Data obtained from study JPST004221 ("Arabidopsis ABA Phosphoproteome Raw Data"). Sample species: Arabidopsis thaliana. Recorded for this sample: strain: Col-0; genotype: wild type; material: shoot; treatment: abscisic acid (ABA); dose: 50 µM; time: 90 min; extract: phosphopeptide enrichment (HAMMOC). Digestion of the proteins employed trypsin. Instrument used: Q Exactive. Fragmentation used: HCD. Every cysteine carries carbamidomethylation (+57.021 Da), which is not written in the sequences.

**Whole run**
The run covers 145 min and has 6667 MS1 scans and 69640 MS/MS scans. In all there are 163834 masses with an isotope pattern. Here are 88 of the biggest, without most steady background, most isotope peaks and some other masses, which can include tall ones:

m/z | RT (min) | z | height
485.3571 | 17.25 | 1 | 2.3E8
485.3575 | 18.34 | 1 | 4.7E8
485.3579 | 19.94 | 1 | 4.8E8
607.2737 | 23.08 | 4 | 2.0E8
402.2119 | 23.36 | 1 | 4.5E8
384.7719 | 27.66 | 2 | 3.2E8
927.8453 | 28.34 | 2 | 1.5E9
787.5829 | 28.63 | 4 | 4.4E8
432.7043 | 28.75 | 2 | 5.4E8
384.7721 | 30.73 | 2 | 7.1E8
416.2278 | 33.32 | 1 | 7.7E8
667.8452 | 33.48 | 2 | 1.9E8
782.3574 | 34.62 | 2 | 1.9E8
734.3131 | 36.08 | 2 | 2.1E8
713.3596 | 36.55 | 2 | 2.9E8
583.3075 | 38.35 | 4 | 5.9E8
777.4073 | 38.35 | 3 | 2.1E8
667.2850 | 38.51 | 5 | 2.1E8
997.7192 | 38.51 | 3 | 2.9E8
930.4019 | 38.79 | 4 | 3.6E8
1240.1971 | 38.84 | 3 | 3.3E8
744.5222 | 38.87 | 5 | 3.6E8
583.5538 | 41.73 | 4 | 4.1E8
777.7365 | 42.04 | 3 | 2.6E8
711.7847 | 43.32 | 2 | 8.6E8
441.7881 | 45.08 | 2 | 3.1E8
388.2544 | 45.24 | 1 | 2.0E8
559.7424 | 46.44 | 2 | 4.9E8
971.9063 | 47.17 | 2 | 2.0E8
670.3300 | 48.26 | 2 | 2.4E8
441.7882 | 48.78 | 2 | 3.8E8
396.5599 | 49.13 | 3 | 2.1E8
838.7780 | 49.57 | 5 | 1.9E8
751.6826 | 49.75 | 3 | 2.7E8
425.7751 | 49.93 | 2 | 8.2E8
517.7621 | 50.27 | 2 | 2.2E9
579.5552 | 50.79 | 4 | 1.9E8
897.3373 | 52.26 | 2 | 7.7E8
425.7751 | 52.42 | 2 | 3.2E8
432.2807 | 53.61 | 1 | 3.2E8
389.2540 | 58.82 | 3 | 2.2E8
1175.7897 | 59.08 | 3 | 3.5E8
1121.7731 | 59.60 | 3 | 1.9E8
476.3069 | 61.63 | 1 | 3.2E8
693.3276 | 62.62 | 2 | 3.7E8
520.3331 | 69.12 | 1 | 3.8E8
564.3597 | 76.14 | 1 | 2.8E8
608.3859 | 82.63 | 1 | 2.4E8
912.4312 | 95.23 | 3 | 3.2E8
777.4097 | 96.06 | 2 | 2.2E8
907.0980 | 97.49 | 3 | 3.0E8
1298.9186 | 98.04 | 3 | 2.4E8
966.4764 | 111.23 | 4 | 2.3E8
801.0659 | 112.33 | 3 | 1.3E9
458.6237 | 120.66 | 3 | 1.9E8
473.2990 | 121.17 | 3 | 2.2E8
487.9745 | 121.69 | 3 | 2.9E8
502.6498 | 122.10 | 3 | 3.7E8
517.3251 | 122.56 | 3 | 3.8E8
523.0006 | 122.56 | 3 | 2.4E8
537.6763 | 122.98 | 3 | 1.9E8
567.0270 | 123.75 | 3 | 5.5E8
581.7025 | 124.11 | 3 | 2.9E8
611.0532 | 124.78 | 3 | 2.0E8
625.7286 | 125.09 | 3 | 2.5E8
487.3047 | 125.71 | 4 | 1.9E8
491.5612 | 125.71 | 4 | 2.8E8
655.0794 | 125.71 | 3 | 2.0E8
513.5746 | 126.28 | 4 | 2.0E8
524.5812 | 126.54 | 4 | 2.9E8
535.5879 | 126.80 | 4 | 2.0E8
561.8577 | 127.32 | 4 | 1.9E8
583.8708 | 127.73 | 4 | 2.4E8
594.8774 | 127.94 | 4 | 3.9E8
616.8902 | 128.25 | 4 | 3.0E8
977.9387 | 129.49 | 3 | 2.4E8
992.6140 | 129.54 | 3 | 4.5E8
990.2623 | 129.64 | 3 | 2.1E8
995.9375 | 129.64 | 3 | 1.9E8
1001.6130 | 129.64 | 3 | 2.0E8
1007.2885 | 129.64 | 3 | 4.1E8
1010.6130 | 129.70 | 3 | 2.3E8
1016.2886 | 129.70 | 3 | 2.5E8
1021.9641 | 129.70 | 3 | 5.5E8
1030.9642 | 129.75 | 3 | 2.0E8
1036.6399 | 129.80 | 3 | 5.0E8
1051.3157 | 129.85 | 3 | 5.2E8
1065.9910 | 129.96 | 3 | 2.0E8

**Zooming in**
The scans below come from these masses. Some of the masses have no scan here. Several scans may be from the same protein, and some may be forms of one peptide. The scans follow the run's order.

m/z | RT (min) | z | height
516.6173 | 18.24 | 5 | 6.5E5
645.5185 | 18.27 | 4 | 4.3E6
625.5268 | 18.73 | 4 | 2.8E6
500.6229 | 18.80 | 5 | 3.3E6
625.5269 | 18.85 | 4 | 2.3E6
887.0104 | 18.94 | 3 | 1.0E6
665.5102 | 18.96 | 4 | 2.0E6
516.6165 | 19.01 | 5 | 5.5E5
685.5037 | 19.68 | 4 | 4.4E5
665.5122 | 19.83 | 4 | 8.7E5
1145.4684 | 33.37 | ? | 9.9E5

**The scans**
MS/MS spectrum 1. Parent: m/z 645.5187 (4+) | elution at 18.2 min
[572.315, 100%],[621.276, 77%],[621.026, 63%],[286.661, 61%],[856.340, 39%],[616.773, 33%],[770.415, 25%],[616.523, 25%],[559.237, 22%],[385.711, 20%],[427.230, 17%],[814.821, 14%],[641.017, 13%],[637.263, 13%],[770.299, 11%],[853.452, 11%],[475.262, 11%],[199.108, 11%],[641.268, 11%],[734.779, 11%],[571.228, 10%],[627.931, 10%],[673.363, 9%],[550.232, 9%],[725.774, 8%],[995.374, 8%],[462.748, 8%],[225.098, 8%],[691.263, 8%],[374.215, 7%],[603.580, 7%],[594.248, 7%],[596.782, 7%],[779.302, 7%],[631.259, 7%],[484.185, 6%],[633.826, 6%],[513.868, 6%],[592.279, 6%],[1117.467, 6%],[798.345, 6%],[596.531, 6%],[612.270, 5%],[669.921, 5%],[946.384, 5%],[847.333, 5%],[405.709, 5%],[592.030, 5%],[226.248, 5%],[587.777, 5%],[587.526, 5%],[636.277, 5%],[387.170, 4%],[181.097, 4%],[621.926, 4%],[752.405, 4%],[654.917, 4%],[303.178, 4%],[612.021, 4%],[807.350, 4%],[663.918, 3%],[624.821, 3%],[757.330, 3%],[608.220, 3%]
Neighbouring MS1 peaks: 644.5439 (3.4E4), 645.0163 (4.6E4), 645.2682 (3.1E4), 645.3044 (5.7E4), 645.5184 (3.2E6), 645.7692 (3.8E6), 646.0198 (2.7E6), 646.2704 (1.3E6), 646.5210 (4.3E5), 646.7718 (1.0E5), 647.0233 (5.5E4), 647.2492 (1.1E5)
Putative IDs:
1. HSHHHHSSST[+79.9663]PSSAAT[+79.9663]PTPTAGAR, probability 0.30
2. HSHHHHS[+79.9663]SSTPSSAAT[+79.9663]PTPTAGAR, probability 0.25
3. HSHHHHSS[+79.9663]STPSSAAT[+79.9663]PTPTAGAR, probability 0.25
4. HSHHHHSSS[+79.9663]TPSSAAT[+79.9663]PTPTAGAR, probability 0.20
Localization is not certain.
Protein: Universal stress protein PHOS32 (PHOS32, Q8VYN9)
Marked peaks (first sequence): 181.10 [int. PT-H2O] | 199.11 [int. PT] | 225.10 [b2] | 286.66 [y6 2+] | 303.18 [y3] | 374.22 [y4] | 385.71 [y8 2+] | 387.17 [b6 2+] | 427.23 [y9-H3PO4 2+] | 462.75 [y10-H3PO4 2+] | 475.26 [y5] | 559.24 [b10-H3PO4 2+] | 572.32 [y6] | 608.22 [b10 2+] | 621.03 [precursor-H3PO4 4+] | 621.28 [precursor-H3PO4 4+ M+1] | 633.83 [y14-H3PO4 2+] | 636.28 [b5] | 641.02 [precursor-H2O 4+] | 641.27 [precursor-NH3 4+] | 669.92 [b18 3+] | 673.36 [y7] | 691.26 [b12-H2O 2+] | 734.78 [b13-H2O 2+] | 752.41 [y8-H2O] | 770.30 [b14-H2O 2+] | 770.42 [y8] | 779.30 [b14 2+] | 814.82 [b15 2+] | 853.45 [y9-H3PO4] | 856.34 [b16-H3PO4 2+] | 995.37 [b18-H2O 2+] | 1117.47 [b10-H3PO4]

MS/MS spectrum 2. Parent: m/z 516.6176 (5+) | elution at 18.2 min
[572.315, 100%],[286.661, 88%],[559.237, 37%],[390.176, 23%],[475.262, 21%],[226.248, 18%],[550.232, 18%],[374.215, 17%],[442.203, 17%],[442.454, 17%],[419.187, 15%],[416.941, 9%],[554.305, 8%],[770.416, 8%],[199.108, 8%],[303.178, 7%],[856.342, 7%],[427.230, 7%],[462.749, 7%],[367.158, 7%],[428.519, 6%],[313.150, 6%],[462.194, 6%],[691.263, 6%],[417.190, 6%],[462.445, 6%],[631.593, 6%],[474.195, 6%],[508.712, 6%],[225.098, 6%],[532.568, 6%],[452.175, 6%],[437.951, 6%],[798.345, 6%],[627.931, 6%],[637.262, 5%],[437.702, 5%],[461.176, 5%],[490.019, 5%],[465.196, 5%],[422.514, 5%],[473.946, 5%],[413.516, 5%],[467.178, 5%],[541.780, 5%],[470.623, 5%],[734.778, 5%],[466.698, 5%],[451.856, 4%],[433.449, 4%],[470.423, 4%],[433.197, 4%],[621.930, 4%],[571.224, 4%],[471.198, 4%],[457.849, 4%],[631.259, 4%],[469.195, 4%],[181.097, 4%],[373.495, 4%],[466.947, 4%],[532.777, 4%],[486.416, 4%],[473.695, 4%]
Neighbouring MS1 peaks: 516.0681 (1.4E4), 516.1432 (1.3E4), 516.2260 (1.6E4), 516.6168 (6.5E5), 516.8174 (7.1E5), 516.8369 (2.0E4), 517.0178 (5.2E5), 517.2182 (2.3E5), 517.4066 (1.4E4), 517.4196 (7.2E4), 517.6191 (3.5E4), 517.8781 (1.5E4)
Putative IDs:
1. HSHHHHS[+79.9663]SSTPSSAAT[+79.9663]PTPTAGAR, probability 0.30
2. HSHHHHSS[+79.9663]STPSSAAT[+79.9663]PTPTAGAR, probability 0.15
3. HS[+79.9663]HHHHSSSTPSSAAT[+79.9663]PTPTAGAR, probability 0.10
4. HSHHHHSSS[+79.9663]TPSSAAT[+79.9663]PTPTAGAR, probability 0.10
Localization is not certain.
Protein: Universal stress protein PHOS32 (PHOS32, Q8VYN9), if the peptide is right
Marked peaks (first sequence): 181.10 [int. TP-H2O] | 199.11 [int. TP] | 225.10 [b2] | 286.66 [y6 2+] | 303.18 [y3] | 374.22 [y4] | 427.23 [y9-H3PO4 2+] | 462.75 [y10-H3PO4 2+] | 465.20 [b8-H3PO4 2+] | 467.18 [b12 3+] | 475.26 [y5] | 508.71 [b9-H3PO4 2+] | 541.78 [y12-H3PO4 2+] | 554.31 [y6-H2O] | 559.24 [b10-H3PO4 2+] | 572.32 [y6] | 691.26 [b12-H2O 2+] | 734.78 [b13-H2O 2+] | 770.42 [y8] | 856.34 [b16-H3PO4 2+]

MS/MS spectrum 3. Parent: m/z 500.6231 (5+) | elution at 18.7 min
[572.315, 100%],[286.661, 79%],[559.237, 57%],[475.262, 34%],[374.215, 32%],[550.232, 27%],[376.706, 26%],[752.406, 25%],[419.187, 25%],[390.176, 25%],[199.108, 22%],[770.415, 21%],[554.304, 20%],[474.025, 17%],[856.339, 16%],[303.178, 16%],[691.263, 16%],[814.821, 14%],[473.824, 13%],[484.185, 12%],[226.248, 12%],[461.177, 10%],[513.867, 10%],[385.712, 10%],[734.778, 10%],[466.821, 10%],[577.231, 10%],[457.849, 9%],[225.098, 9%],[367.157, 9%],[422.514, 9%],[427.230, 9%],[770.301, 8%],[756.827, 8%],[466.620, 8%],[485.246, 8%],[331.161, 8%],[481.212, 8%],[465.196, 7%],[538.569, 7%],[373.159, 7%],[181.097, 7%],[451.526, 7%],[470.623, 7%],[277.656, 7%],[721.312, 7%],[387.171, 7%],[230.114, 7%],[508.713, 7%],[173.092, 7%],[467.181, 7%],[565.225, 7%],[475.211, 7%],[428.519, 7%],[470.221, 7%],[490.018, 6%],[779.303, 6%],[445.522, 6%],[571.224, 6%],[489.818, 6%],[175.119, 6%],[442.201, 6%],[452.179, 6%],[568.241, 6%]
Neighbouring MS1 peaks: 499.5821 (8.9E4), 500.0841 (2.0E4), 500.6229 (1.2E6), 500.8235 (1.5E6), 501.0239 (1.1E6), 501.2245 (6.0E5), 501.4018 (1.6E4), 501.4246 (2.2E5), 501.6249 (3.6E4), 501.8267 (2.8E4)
Putative IDs:
1. HSHHHHS[+79.9663]SSTPSSAATPTPTAGAR, probability 0.50
2. HSHHHHSS[+79.9663]STPSSAATPTPTAGAR, probability 0.30
3. HSHHHHSSS[+79.9663]TPSSAATPTPTAGAR, probability 0.10
Localization is not certain.
Protein: Universal stress protein PHOS32 (PHOS32, Q8VYN9)
Marked peaks (first sequence): 173.09 [int. AT] | 175.12 [y1] | 181.10 [int. TP-H2O] | 199.11 [int. TP] | 225.10 [b2] | 230.11 [int. SAA] | 277.66 [y6-H2O 2+] | 286.66 [y6 2+] | 303.18 [y3] | 331.16 [int. SAAT] | 374.22 [y4] | 376.71 [y8-H2O 2+] | 385.71 [y8 2+] | 387.17 [b6 2+] | 427.23 [y9-H2O 2+] | 465.20 [b8-H3PO4 2+] | 467.18 [b12 3+] | 475.26 [y5] | 508.71 [b9-H3PO4 2+] | 554.30 [y6-H2O] | 559.24 [b10-H3PO4 2+] | 572.32 [y6] | 577.23 [b16 3+] | 691.26 [b12-H2O 2+] | 734.78 [b13-H2O 2+] | 752.41 [y8-H2O] | 770.30 [b14-H2O 2+] | 770.42 [y8] | 779.30 [b14 2+] | 814.82 [b15 2+] | 856.34 [b16-H2O 2+]

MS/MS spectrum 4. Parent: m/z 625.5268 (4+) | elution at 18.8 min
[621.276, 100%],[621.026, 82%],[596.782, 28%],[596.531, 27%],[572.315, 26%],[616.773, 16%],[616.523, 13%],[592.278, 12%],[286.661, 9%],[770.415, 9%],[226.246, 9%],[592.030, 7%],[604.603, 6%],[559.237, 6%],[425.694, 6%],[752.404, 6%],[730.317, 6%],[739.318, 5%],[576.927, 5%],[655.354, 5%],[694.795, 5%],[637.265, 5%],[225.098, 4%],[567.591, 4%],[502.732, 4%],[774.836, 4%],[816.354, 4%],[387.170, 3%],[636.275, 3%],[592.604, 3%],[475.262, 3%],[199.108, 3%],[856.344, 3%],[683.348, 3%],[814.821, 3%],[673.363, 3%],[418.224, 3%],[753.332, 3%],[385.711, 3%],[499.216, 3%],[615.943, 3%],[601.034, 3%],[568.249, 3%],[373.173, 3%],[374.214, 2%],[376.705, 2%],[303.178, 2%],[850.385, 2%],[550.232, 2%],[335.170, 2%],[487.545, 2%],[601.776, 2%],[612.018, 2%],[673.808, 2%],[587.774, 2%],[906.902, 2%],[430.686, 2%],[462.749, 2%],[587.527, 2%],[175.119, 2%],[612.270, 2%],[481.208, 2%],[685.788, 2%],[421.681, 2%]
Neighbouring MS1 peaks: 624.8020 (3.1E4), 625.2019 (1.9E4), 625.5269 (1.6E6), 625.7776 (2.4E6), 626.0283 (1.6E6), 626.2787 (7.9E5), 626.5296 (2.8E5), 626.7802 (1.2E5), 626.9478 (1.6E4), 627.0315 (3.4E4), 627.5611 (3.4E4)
Putative IDs:
1. HSHHHHSSSTPSSAAT[+79.9663]PTPTAGAR, probability 0.25
2. HSHHHHSSST[+79.9663]PSSAATPTPTAGAR, probability 0.20
3. HSHHHHSSSTPSSAATPT[+79.9663]PTAGAR, probability 0.20
4. HSHHHHSSS[+79.9663]TPSSAATPTPTAGAR, probability 0.10
Localization is not certain.
Protein: Universal stress protein PHOS32 (PHOS32, Q8VYN9), if the peptide is right
Marked peaks (first sequence): 175.12 [y1] | 199.11 [int. TP] | 225.10 [b2] | 286.66 [y6 2+] | 303.18 [y3] | 373.17 [int. SSTP] | 374.21 [y4] | 376.71 [y8-H2O 2+] | 385.71 [y8 2+] | 387.17 [b6 2+] | 421.68 [b7-H2O 2+] | 430.69 [b7 2+] | 462.75 [y10-H3PO4 2+] | 475.26 [y5] | 481.21 [b4-H2O] | 499.22 [b4] | 502.73 [y10-H2O 2+] | 559.24 [b10-H2O 2+] | 572.32 [y6] | 601.03 [precursor-H3PO4 4+] | 616.77 [b11 2+] | 621.03 [precursor-H2O 4+] | 621.28 [precursor-NH3 4+] | 636.28 [b5] | 655.35 [y7-H2O] | 673.36 [y7] | 673.81 [y14-H2O 2+] | 694.80 [b13-H2O 2+] | 730.32 [b14-H2O 2+] | 739.32 [b14 2+] | 752.40 [y8-H2O] | 770.42 [y8] | 774.84 [b15 2+] | 816.35 [b16-H3PO4 2+] | 856.34 [b16-H2O 2+]

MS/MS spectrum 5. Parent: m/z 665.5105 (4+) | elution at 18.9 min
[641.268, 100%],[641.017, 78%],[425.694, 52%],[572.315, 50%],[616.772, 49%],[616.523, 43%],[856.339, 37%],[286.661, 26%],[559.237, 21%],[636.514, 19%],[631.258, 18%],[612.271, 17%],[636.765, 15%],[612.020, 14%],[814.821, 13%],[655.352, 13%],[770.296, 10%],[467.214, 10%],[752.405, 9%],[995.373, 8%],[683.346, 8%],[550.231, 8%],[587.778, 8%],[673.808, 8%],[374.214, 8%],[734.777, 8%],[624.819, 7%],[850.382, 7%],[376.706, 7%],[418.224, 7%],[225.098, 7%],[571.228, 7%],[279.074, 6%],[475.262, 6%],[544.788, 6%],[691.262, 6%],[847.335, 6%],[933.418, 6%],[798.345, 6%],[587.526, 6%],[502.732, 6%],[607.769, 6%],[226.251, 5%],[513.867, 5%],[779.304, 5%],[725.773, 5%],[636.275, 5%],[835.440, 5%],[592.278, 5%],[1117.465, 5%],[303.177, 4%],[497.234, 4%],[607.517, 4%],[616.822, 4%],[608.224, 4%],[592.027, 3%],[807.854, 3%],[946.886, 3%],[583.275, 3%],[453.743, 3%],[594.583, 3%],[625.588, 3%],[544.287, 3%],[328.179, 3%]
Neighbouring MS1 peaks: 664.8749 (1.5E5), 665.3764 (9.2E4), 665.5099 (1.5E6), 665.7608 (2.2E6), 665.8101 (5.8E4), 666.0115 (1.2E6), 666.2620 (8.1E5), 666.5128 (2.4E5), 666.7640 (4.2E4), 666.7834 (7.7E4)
Putative IDs:
1. HSHHHHS[+79.9663]SSTPSSAAT[+79.9663]PT[+79.9663]PTAGAR, probability 0.35
2. HSHHHHSS[+79.9663]STPSSAAT[+79.9663]PT[+79.9663]PTAGAR, probability 0.25
3. HSHHHHSSST[+79.9663]PSSAAT[+79.9663]PT[+79.9663]PTAGAR, probability 0.15
4. HSHHHHSSS[+79.9663]TPSSAAT[+79.9663]PT[+79.9663]PTAGAR, probability 0.15
Localization is not certain.
Protein: Universal stress protein PHOS32 (PHOS32, Q8VYN9)
Marked peaks (first sequence): 225.10 [b2] | 279.07 [int. T[+79.9663]P] | 286.66 [y6 2+] | 303.18 [y3] | 328.18 [y7-H3PO4 2+] | 374.21 [y4] | 376.71 [y8-H3PO4 2+] | 425.69 [y8 2+] | 467.21 [y9-H3PO4 2+] | 475.26 [y5] | 502.73 [y10-H3PO4 2+] | 559.24 [b10-H3PO4 2+] | 572.32 [y6] | 607.77 [b11-H3PO4 2+] | 608.22 [b10 2+] | 636.28 [b5] | 641.02 [precursor-H3PO4 4+] | 641.27 [precursor-H3PO4 4+ M+1] | 655.35 [y7-H3PO4] | 673.81 [y14-H3PO4 2+] | 691.26 [b12-H2O 2+] | 734.78 [b13-H2O 2+] | 752.41 [y8-H3PO4] | 770.30 [b14-H2O 2+] | 779.30 [b14 2+] | 814.82 [b15 2+] | 850.38 [y8] | 856.34 [b16-H3PO4 2+] | 933.42 [y9-H3PO4] | 995.37 [b18-H3PO4 2+] | 1117.47 [b10-H3PO4]

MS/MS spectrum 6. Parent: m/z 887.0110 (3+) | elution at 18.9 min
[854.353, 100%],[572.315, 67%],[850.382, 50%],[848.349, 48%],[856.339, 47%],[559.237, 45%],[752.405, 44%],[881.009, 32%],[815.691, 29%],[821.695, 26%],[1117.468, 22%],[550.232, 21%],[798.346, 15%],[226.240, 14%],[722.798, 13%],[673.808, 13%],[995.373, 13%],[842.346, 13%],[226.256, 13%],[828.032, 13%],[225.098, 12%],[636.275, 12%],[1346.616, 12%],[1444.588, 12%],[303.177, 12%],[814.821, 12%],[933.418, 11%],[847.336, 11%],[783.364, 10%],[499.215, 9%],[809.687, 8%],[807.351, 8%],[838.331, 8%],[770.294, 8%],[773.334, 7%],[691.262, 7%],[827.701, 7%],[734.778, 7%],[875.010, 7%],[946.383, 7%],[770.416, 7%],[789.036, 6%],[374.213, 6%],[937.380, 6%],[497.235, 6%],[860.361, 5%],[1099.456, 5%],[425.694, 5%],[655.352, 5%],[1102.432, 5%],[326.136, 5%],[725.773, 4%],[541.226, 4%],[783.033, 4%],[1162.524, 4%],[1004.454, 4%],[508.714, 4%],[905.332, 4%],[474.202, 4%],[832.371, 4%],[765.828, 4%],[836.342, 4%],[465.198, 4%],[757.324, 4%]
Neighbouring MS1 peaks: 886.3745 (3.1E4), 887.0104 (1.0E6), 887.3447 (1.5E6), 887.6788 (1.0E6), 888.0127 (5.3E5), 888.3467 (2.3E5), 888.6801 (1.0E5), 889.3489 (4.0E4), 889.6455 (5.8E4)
Putative IDs:
1. HSHHHHSS[+79.9663]STPSSAAT[+79.9663]PT[+79.9663]PTAGAR, probability 0.45
2. HSHHHHSSS[+79.9663]TPSSAAT[+79.9663]PT[+79.9663]PTAGAR, probability 0.40
3. HSHHHHSSST[+79.9663]PSSAAT[+79.9663]PT[+79.9663]PTAGAR, probability 0.10
Localization is not certain.
Protein: Universal stress protein PHOS32 (PHOS32, Q8VYN9)
Marked peaks (first sequence): 225.10 [b2] | 303.18 [y3] | 374.21 [y4] | 425.69 [y8 2+] | 465.20 [b8-H3PO4 2+] | 499.22 [b4] | 508.71 [b9-H3PO4 2+] | 559.24 [b10-H3PO4 2+] | 572.32 [y6] | 636.28 [b5] | 655.35 [y7-H3PO4] | 673.81 [y14-H3PO4 2+] | 691.26 [b12-H2O 2+] | 722.80 [y14 2+] | 734.78 [b13-H2O 2+] | 752.41 [y8-H3PO4] | 765.83 [b15-H3PO4 2+] | 770.29 [b14-H2O 2+] | 773.33 [b6] | 814.82 [b15 2+] | 832.37 [y8-H2O] | 850.38 [y8] | 854.35 [precursor-H3PO4 3+] | 856.34 [b16-H3PO4 2+] | 860.36 [b7] | 881.01 [precursor-H2O 3+] | 905.33 [b16 2+] | 933.42 [y9-H3PO4] | 995.37 [b18-H3PO4 2+] | 1004.45 [y10-H3PO4] | 1102.43 [y10] | 1117.47 [b10-H3PO4] | 1162.52 [y12-H3PO4] | 1346.62 [y14-H3PO4] | 1444.59 [y14]

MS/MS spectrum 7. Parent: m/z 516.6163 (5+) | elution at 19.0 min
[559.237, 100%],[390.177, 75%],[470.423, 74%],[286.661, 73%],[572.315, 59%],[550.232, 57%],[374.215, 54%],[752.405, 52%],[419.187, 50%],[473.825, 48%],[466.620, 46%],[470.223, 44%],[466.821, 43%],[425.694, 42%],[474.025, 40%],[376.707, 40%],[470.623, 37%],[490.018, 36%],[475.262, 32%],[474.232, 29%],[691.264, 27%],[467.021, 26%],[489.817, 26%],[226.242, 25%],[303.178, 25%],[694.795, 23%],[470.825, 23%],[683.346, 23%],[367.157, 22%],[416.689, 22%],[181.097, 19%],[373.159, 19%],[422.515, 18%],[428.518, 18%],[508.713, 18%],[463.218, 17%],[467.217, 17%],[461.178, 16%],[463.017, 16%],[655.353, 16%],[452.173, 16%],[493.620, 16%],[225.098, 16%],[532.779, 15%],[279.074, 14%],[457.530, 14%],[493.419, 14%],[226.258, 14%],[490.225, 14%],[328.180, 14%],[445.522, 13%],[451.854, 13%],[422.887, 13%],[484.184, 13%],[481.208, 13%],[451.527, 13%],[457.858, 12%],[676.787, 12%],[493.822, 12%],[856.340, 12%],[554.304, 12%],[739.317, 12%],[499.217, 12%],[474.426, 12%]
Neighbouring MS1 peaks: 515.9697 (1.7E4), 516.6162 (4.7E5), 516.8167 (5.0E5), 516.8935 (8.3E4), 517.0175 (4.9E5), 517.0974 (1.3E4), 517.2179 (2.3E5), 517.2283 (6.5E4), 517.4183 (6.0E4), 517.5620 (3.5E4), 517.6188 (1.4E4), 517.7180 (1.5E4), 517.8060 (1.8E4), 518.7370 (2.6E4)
Putative IDs:
1. HSHHHHS[+79.9663]SSTPSSAATPT[+79.9663]PTAGAR, probability 0.35
2. HSHHHHSS[+79.9663]STPSSAATPT[+79.9663]PTAGAR, probability 0.20
3. HSHHHHSSS[+79.9663]TPSSAATPT[+79.9663]PTAGAR, probability 0.15
4. HSHHHHSSST[+79.9663]PSSAATPT[+79.9663]PTAGAR, probability 0.05
Localization is not certain.
Protein: Universal stress protein PHOS32 (PHOS32, Q8VYN9), if the peptide is right
Marked peaks (first sequence): 225.10 [b2] | 286.66 [y6 2+] | 303.18 [y3] | 328.18 [y7-H3PO4 2+] | 374.22 [y4] | 376.71 [y8-H3PO4 2+] | 416.69 [y8-H2O 2+] | 425.69 [y8 2+] | 467.22 [y9-H2O 2+] | 475.26 [y5] | 481.21 [b4-H2O] | 499.22 [b4] | 508.71 [b9-H3PO4 2+] | 554.30 [y6-H2O] | 559.24 [b10-H3PO4 2+] | 572.32 [y6] | 655.35 [y7-H3PO4] | 691.26 [b12-H2O 2+] | 694.80 [b13-H3PO4 2+] | 752.41 [y8-H3PO4] | 856.34 [b16-H2O 2+]

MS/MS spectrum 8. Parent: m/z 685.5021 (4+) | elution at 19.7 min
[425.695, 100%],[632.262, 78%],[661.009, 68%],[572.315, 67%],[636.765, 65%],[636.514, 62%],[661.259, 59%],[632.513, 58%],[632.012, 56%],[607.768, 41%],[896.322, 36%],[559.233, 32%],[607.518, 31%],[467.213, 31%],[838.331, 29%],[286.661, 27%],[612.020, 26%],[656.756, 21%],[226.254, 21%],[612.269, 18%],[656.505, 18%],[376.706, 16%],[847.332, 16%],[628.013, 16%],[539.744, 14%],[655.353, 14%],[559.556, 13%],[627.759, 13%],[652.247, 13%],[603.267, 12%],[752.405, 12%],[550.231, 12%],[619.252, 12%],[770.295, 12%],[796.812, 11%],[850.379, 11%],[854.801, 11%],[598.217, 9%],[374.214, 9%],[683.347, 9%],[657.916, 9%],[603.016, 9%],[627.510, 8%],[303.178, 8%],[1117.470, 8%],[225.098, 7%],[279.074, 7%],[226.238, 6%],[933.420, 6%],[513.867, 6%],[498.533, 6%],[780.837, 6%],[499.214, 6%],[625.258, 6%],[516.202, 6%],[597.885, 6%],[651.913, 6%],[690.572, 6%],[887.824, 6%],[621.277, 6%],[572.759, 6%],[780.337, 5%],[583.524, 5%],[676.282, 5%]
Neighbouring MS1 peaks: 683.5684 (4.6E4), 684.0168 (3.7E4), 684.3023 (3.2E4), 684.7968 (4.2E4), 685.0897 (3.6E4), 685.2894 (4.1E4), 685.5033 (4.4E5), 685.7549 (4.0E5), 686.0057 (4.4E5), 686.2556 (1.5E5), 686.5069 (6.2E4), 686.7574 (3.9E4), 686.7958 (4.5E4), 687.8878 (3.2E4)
Putative IDs:
1. HSHHHHS[+79.9663]SSTPS[+79.9663]SAAT[+79.9663]PT[+79.9663]PTAGAR, probability 0.30
2. HSHHHHSS[+79.9663]STPS[+79.9663]SAAT[+79.9663]PT[+79.9663]PTAGAR, probability 0.20
3. HSHHHHSSS[+79.9663]TPS[+79.9663]SAAT[+79.9663]PT[+79.9663]PTAGAR, probability 0.15
4. HSHHHHSSS[+79.9663]TPSS[+79.9663]AAT[+79.9663]PT[+79.9663]PTAGAR, probability 0.10
Localization is not certain.
Protein: Universal stress protein PHOS32 (PHOS32, Q8VYN9), if the peptide is right
Marked peaks (first sequence): 225.10 [b2] | 279.07 [int. T[+79.9663]P] | 286.66 [y6 2+] | 303.18 [y3] | 374.21 [y4] | 376.71 [y8-H3PO4 2+] | 425.70 [y8 2+] | 467.21 [y9-H3PO4 2+] | 499.21 [b4] | 516.20 [y9 2+] | 559.23 [b10-H3PO4 2+] | 572.32 [y6] | 607.77 [b11-H3PO4 2+] | 655.35 [y7-H3PO4] | 656.76 [b11 2+] | 661.01 [precursor-H3PO4 4+] | 661.26 [precursor-H3PO4 4+ M+1] | 752.41 [y8-H3PO4] | 770.30 [b14-H3PO4 2+] | 850.38 [y8] | 854.80 [b15 2+] | 896.32 [b16-H3PO4 2+] | 933.42 [y9-H3PO4] | 1117.47 [b10-H3PO4]

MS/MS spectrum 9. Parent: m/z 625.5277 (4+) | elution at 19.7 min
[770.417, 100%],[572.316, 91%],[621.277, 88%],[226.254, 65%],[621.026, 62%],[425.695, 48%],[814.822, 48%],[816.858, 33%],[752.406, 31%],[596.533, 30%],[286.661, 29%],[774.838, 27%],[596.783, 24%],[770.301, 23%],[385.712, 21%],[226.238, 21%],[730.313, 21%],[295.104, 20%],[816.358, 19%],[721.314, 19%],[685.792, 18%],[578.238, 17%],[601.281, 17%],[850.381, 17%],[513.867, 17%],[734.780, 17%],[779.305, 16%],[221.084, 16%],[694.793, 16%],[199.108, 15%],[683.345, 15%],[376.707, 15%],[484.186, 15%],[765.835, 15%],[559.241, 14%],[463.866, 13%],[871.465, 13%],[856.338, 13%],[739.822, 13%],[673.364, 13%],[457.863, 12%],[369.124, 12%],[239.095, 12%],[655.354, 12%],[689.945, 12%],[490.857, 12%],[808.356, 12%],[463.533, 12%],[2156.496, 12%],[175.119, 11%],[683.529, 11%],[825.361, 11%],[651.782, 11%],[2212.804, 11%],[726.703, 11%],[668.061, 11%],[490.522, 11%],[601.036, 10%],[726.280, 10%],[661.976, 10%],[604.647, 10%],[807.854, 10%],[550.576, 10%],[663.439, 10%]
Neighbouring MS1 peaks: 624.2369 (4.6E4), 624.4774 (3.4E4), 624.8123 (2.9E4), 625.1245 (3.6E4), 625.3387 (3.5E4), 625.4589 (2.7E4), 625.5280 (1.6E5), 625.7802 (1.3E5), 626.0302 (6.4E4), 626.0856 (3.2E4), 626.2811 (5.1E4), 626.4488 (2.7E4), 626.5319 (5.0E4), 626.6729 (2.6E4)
Putative IDs:
1. HSHHHHS[+79.9663]SSTPSSAATPTPTAGAR, probability 0.25
2. HSHHHHSSST[+79.9663]PSSAATPTPTAGAR, probability 0.15
3. HS[+79.9663]HHHHSSSTPSSAATPTPTAGAR, probability 0.15
4. HSHHHHSS[+79.9663]STPSSAATPTPTAGAR, probability 0.15
Localization is not certain.
Protein: Universal stress protein PHOS32 (PHOS32, Q8VYN9), if the peptide is right
Marked peaks (first sequence): 175.12 [y1] | 199.11 [int. TP] | 286.66 [y6 2+] | 376.71 [y8-H2O 2+] | 385.71 [y8 2+] | 559.24 [b10-H3PO4 2+] | 572.32 [y6] | 601.04 [precursor-H3PO4 4+] | 621.03 [precursor-H2O 4+] | 621.28 [precursor-NH3 4+] | 655.35 [y7-H2O] | 673.36 [y7] | 694.79 [b13-H3PO4 2+] | 730.31 [b14-H3PO4 2+] | 734.78 [b13-H2O 2+] | 752.41 [y8-H2O] | 765.84 [b15-H3PO4 2+] | 770.30 [b14-H2O 2+] | 770.42 [y8] | 779.31 [b14 2+] | 814.82 [b15 2+] | 816.36 [b16-H3PO4 2+] | 816.86 [b16-H3PO4 2+ M+1] | 856.34 [b16-H2O 2+] | 871.47 [y9]

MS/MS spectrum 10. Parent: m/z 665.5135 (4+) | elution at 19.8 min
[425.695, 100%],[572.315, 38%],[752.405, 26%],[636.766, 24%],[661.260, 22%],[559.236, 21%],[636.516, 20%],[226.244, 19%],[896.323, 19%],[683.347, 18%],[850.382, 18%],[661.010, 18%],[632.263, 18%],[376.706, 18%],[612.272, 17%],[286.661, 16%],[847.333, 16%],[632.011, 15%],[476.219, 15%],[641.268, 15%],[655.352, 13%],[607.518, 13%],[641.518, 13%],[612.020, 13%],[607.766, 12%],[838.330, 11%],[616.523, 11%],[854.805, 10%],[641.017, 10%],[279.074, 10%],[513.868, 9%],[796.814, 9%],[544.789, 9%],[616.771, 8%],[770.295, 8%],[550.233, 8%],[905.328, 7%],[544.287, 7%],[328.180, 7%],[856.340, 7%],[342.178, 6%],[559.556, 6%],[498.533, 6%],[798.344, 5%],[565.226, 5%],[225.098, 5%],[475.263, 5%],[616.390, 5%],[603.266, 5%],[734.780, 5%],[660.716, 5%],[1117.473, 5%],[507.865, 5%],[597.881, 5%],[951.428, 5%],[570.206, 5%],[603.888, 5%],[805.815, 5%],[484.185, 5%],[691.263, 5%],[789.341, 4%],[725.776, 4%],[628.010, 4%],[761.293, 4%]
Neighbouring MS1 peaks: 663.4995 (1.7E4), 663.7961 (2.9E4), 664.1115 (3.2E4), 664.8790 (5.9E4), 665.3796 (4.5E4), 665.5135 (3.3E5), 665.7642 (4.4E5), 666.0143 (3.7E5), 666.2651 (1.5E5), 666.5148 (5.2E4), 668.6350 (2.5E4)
Putative IDs:
1. HSHHHHS[+79.9663]SSTPS[+79.9663]SAATPT[+79.9663]PTAGAR, probability 0.20
2. HSHHHHSSST[+79.9663]PS[+79.9663]SAATPT[+79.9663]PTAGAR, probability 0.20
3. HSHHHHSSS[+79.9663]TPS[+79.9663]SAATPT[+79.9663]PTAGAR, probability 0.15
4. HSHHHHSS[+79.9663]STPS[+79.9663]SAATPT[+79.9663]PTAGAR, probability 0.15
Localization is not certain.
Protein: Universal stress protein PHOS32 (PHOS32, Q8VYN9), if the peptide is right
Marked peaks (first sequence): 225.10 [b2] | 279.07 [int. PT[+79.9663]] | 286.66 [y6 2+] | 328.18 [y7-H3PO4 2+] | 376.71 [y8-H3PO4 2+] | 425.70 [y8 2+] | 475.26 [y5] | 476.22 [y9 2+] | 559.24 [b10-H3PO4 2+] | 570.21 [b15 3+] | 572.32 [y6] | 603.89 [b16 3+] | 607.77 [b11-H3PO4 2+] | 641.02 [precursor-H3PO4 4+] | 641.27 [precursor-H3PO4 4+ M+1] | 641.52 [precursor-H3PO4 4+ M+2] | 655.35 [y7-H3PO4] | 661.01 [precursor-H2O 4+] | 661.26 [precursor-NH3 4+] | 691.26 [b12-H3PO4 2+] | 734.78 [b13-H3PO4 2+] | 752.41 [y8-H3PO4] | 770.30 [b14-H3PO4 2+] | 805.82 [b15-H3PO4 2+] | 850.38 [y8] | 854.81 [b15 2+] | 856.34 [b16-H3PO4 2+] | 896.32 [b16-H2O 2+] | 905.33 [b16 2+] | 951.43 [y9] | 1117.47 [b10-H3PO4]

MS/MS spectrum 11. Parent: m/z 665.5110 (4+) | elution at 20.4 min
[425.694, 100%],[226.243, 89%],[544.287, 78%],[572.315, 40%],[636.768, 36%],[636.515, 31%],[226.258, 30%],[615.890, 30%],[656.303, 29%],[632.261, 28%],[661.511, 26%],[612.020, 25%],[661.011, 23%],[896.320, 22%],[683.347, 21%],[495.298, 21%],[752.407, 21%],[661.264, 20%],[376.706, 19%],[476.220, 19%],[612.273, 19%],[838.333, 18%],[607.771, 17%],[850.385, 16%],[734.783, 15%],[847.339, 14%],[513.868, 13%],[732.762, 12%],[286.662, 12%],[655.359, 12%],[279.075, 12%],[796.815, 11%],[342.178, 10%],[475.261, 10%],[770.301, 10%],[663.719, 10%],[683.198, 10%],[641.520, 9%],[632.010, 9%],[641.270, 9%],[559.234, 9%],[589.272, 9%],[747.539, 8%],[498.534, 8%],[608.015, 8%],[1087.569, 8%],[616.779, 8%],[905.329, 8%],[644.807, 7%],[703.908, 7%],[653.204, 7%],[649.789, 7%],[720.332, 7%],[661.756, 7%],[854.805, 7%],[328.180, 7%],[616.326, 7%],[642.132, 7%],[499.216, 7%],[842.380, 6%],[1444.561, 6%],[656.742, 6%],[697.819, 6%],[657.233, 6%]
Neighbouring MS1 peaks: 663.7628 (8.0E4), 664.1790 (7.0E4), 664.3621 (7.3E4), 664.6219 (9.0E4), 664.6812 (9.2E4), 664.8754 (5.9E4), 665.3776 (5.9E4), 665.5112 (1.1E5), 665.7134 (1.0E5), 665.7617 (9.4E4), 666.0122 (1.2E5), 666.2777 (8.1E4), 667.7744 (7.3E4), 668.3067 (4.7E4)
Putative IDs:
1. HSHHHHS[+79.9663]SSTPS[+79.9663]SAATPT[+79.9663]PTAGAR, probability 0.15
2. HSHHHHS[+79.9663]SSTPSS[+79.9663]AATPT[+79.9663]PTAGAR, probability 0.10
3. HSHHHHSS[+79.9663]STPS[+79.9663]SAATPT[+79.9663]PTAGAR, probability 0.10
4. HSHHHHSSST[+79.9663]PS[+79.9663]SAATPT[+79.9663]PTAGAR, probability 0.10
Localization is not certain.
Protein: Universal stress protein PHOS32 (PHOS32, Q8VYN9), if the peptide is right
Marked peaks (first sequence): 286.66 [y6 2+] | 328.18 [y7-H3PO4 2+] | 376.71 [y8-H3PO4 2+] | 425.69 [y8 2+] | 475.26 [y5] | 476.22 [y9 2+] | 499.22 [b4] | 559.23 [b10-H3PO4 2+] | 572.32 [y6] | 655.36 [y7-H3PO4] | 661.01 [precursor-H2O 4+] | 661.26 [precursor-H2O 4+ M+1] | 661.51 [precursor-H2O 4+ M+2] | 661.76 [precursor-H2O 4+ M+3] | 734.78 [b13-H3PO4 2+] | 752.41 [y8-H3PO4] | 770.30 [b14-H3PO4 2+] | 850.39 [y8] | 854.81 [b15 2+] | 896.32 [b16-H2O 2+] | 905.33 [b16 2+]

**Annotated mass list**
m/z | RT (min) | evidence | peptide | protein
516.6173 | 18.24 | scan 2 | HSHHHHS[+79.9663]SSTPSSAAT[+79.9663]PTPTAGAR (only a guess) | PHOS32, if the peptide is right
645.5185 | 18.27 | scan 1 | HSHHHHSSST[+79.9663]PSSAAT[+79.9663]PTPTAGAR (site uncertain) | PHOS32
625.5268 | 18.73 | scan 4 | HSHHHHSSSTPSSAAT[+79.9663]PTPTAGAR (only a guess) | PHOS32, if the peptide is right
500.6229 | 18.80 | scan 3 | HSHHHHS[+79.9663]SSTPSSAATPTPTAGAR (site uncertain) | PHOS32
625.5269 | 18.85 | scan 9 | HSHHHHS[+79.9663]SSTPSSAATPTPTAGAR (only a guess) | PHOS32, if the peptide is right
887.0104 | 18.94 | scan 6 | HSHHHHSS[+79.9663]STPSSAAT[+79.9663]PT[+79.9663]PTAGAR (site uncertain) | PHOS32
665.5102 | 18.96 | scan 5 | HSHHHHS[+79.9663]SSTPSSAAT[+79.9663]PT[+79.9663]PTAGAR (site uncertain) | PHOS32
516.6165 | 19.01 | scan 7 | HSHHHHS[+79.9663]SSTPSSAATPT[+79.9663]PTAGAR (only a guess) | PHOS32, if the peptide is right
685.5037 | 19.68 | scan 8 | HSHHHHS[+79.9663]SSTPS[+79.9663]SAAT[+79.9663]PT[+79.9663]PTAGAR (only a guess) | PHOS32, if the peptide is right
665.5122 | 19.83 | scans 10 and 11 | HSHHHHS[+79.9663]SSTPS[+79.9663]SAATPT[+79.9663]PTAGAR (only a guess) | PHOS32, if the peptide is right
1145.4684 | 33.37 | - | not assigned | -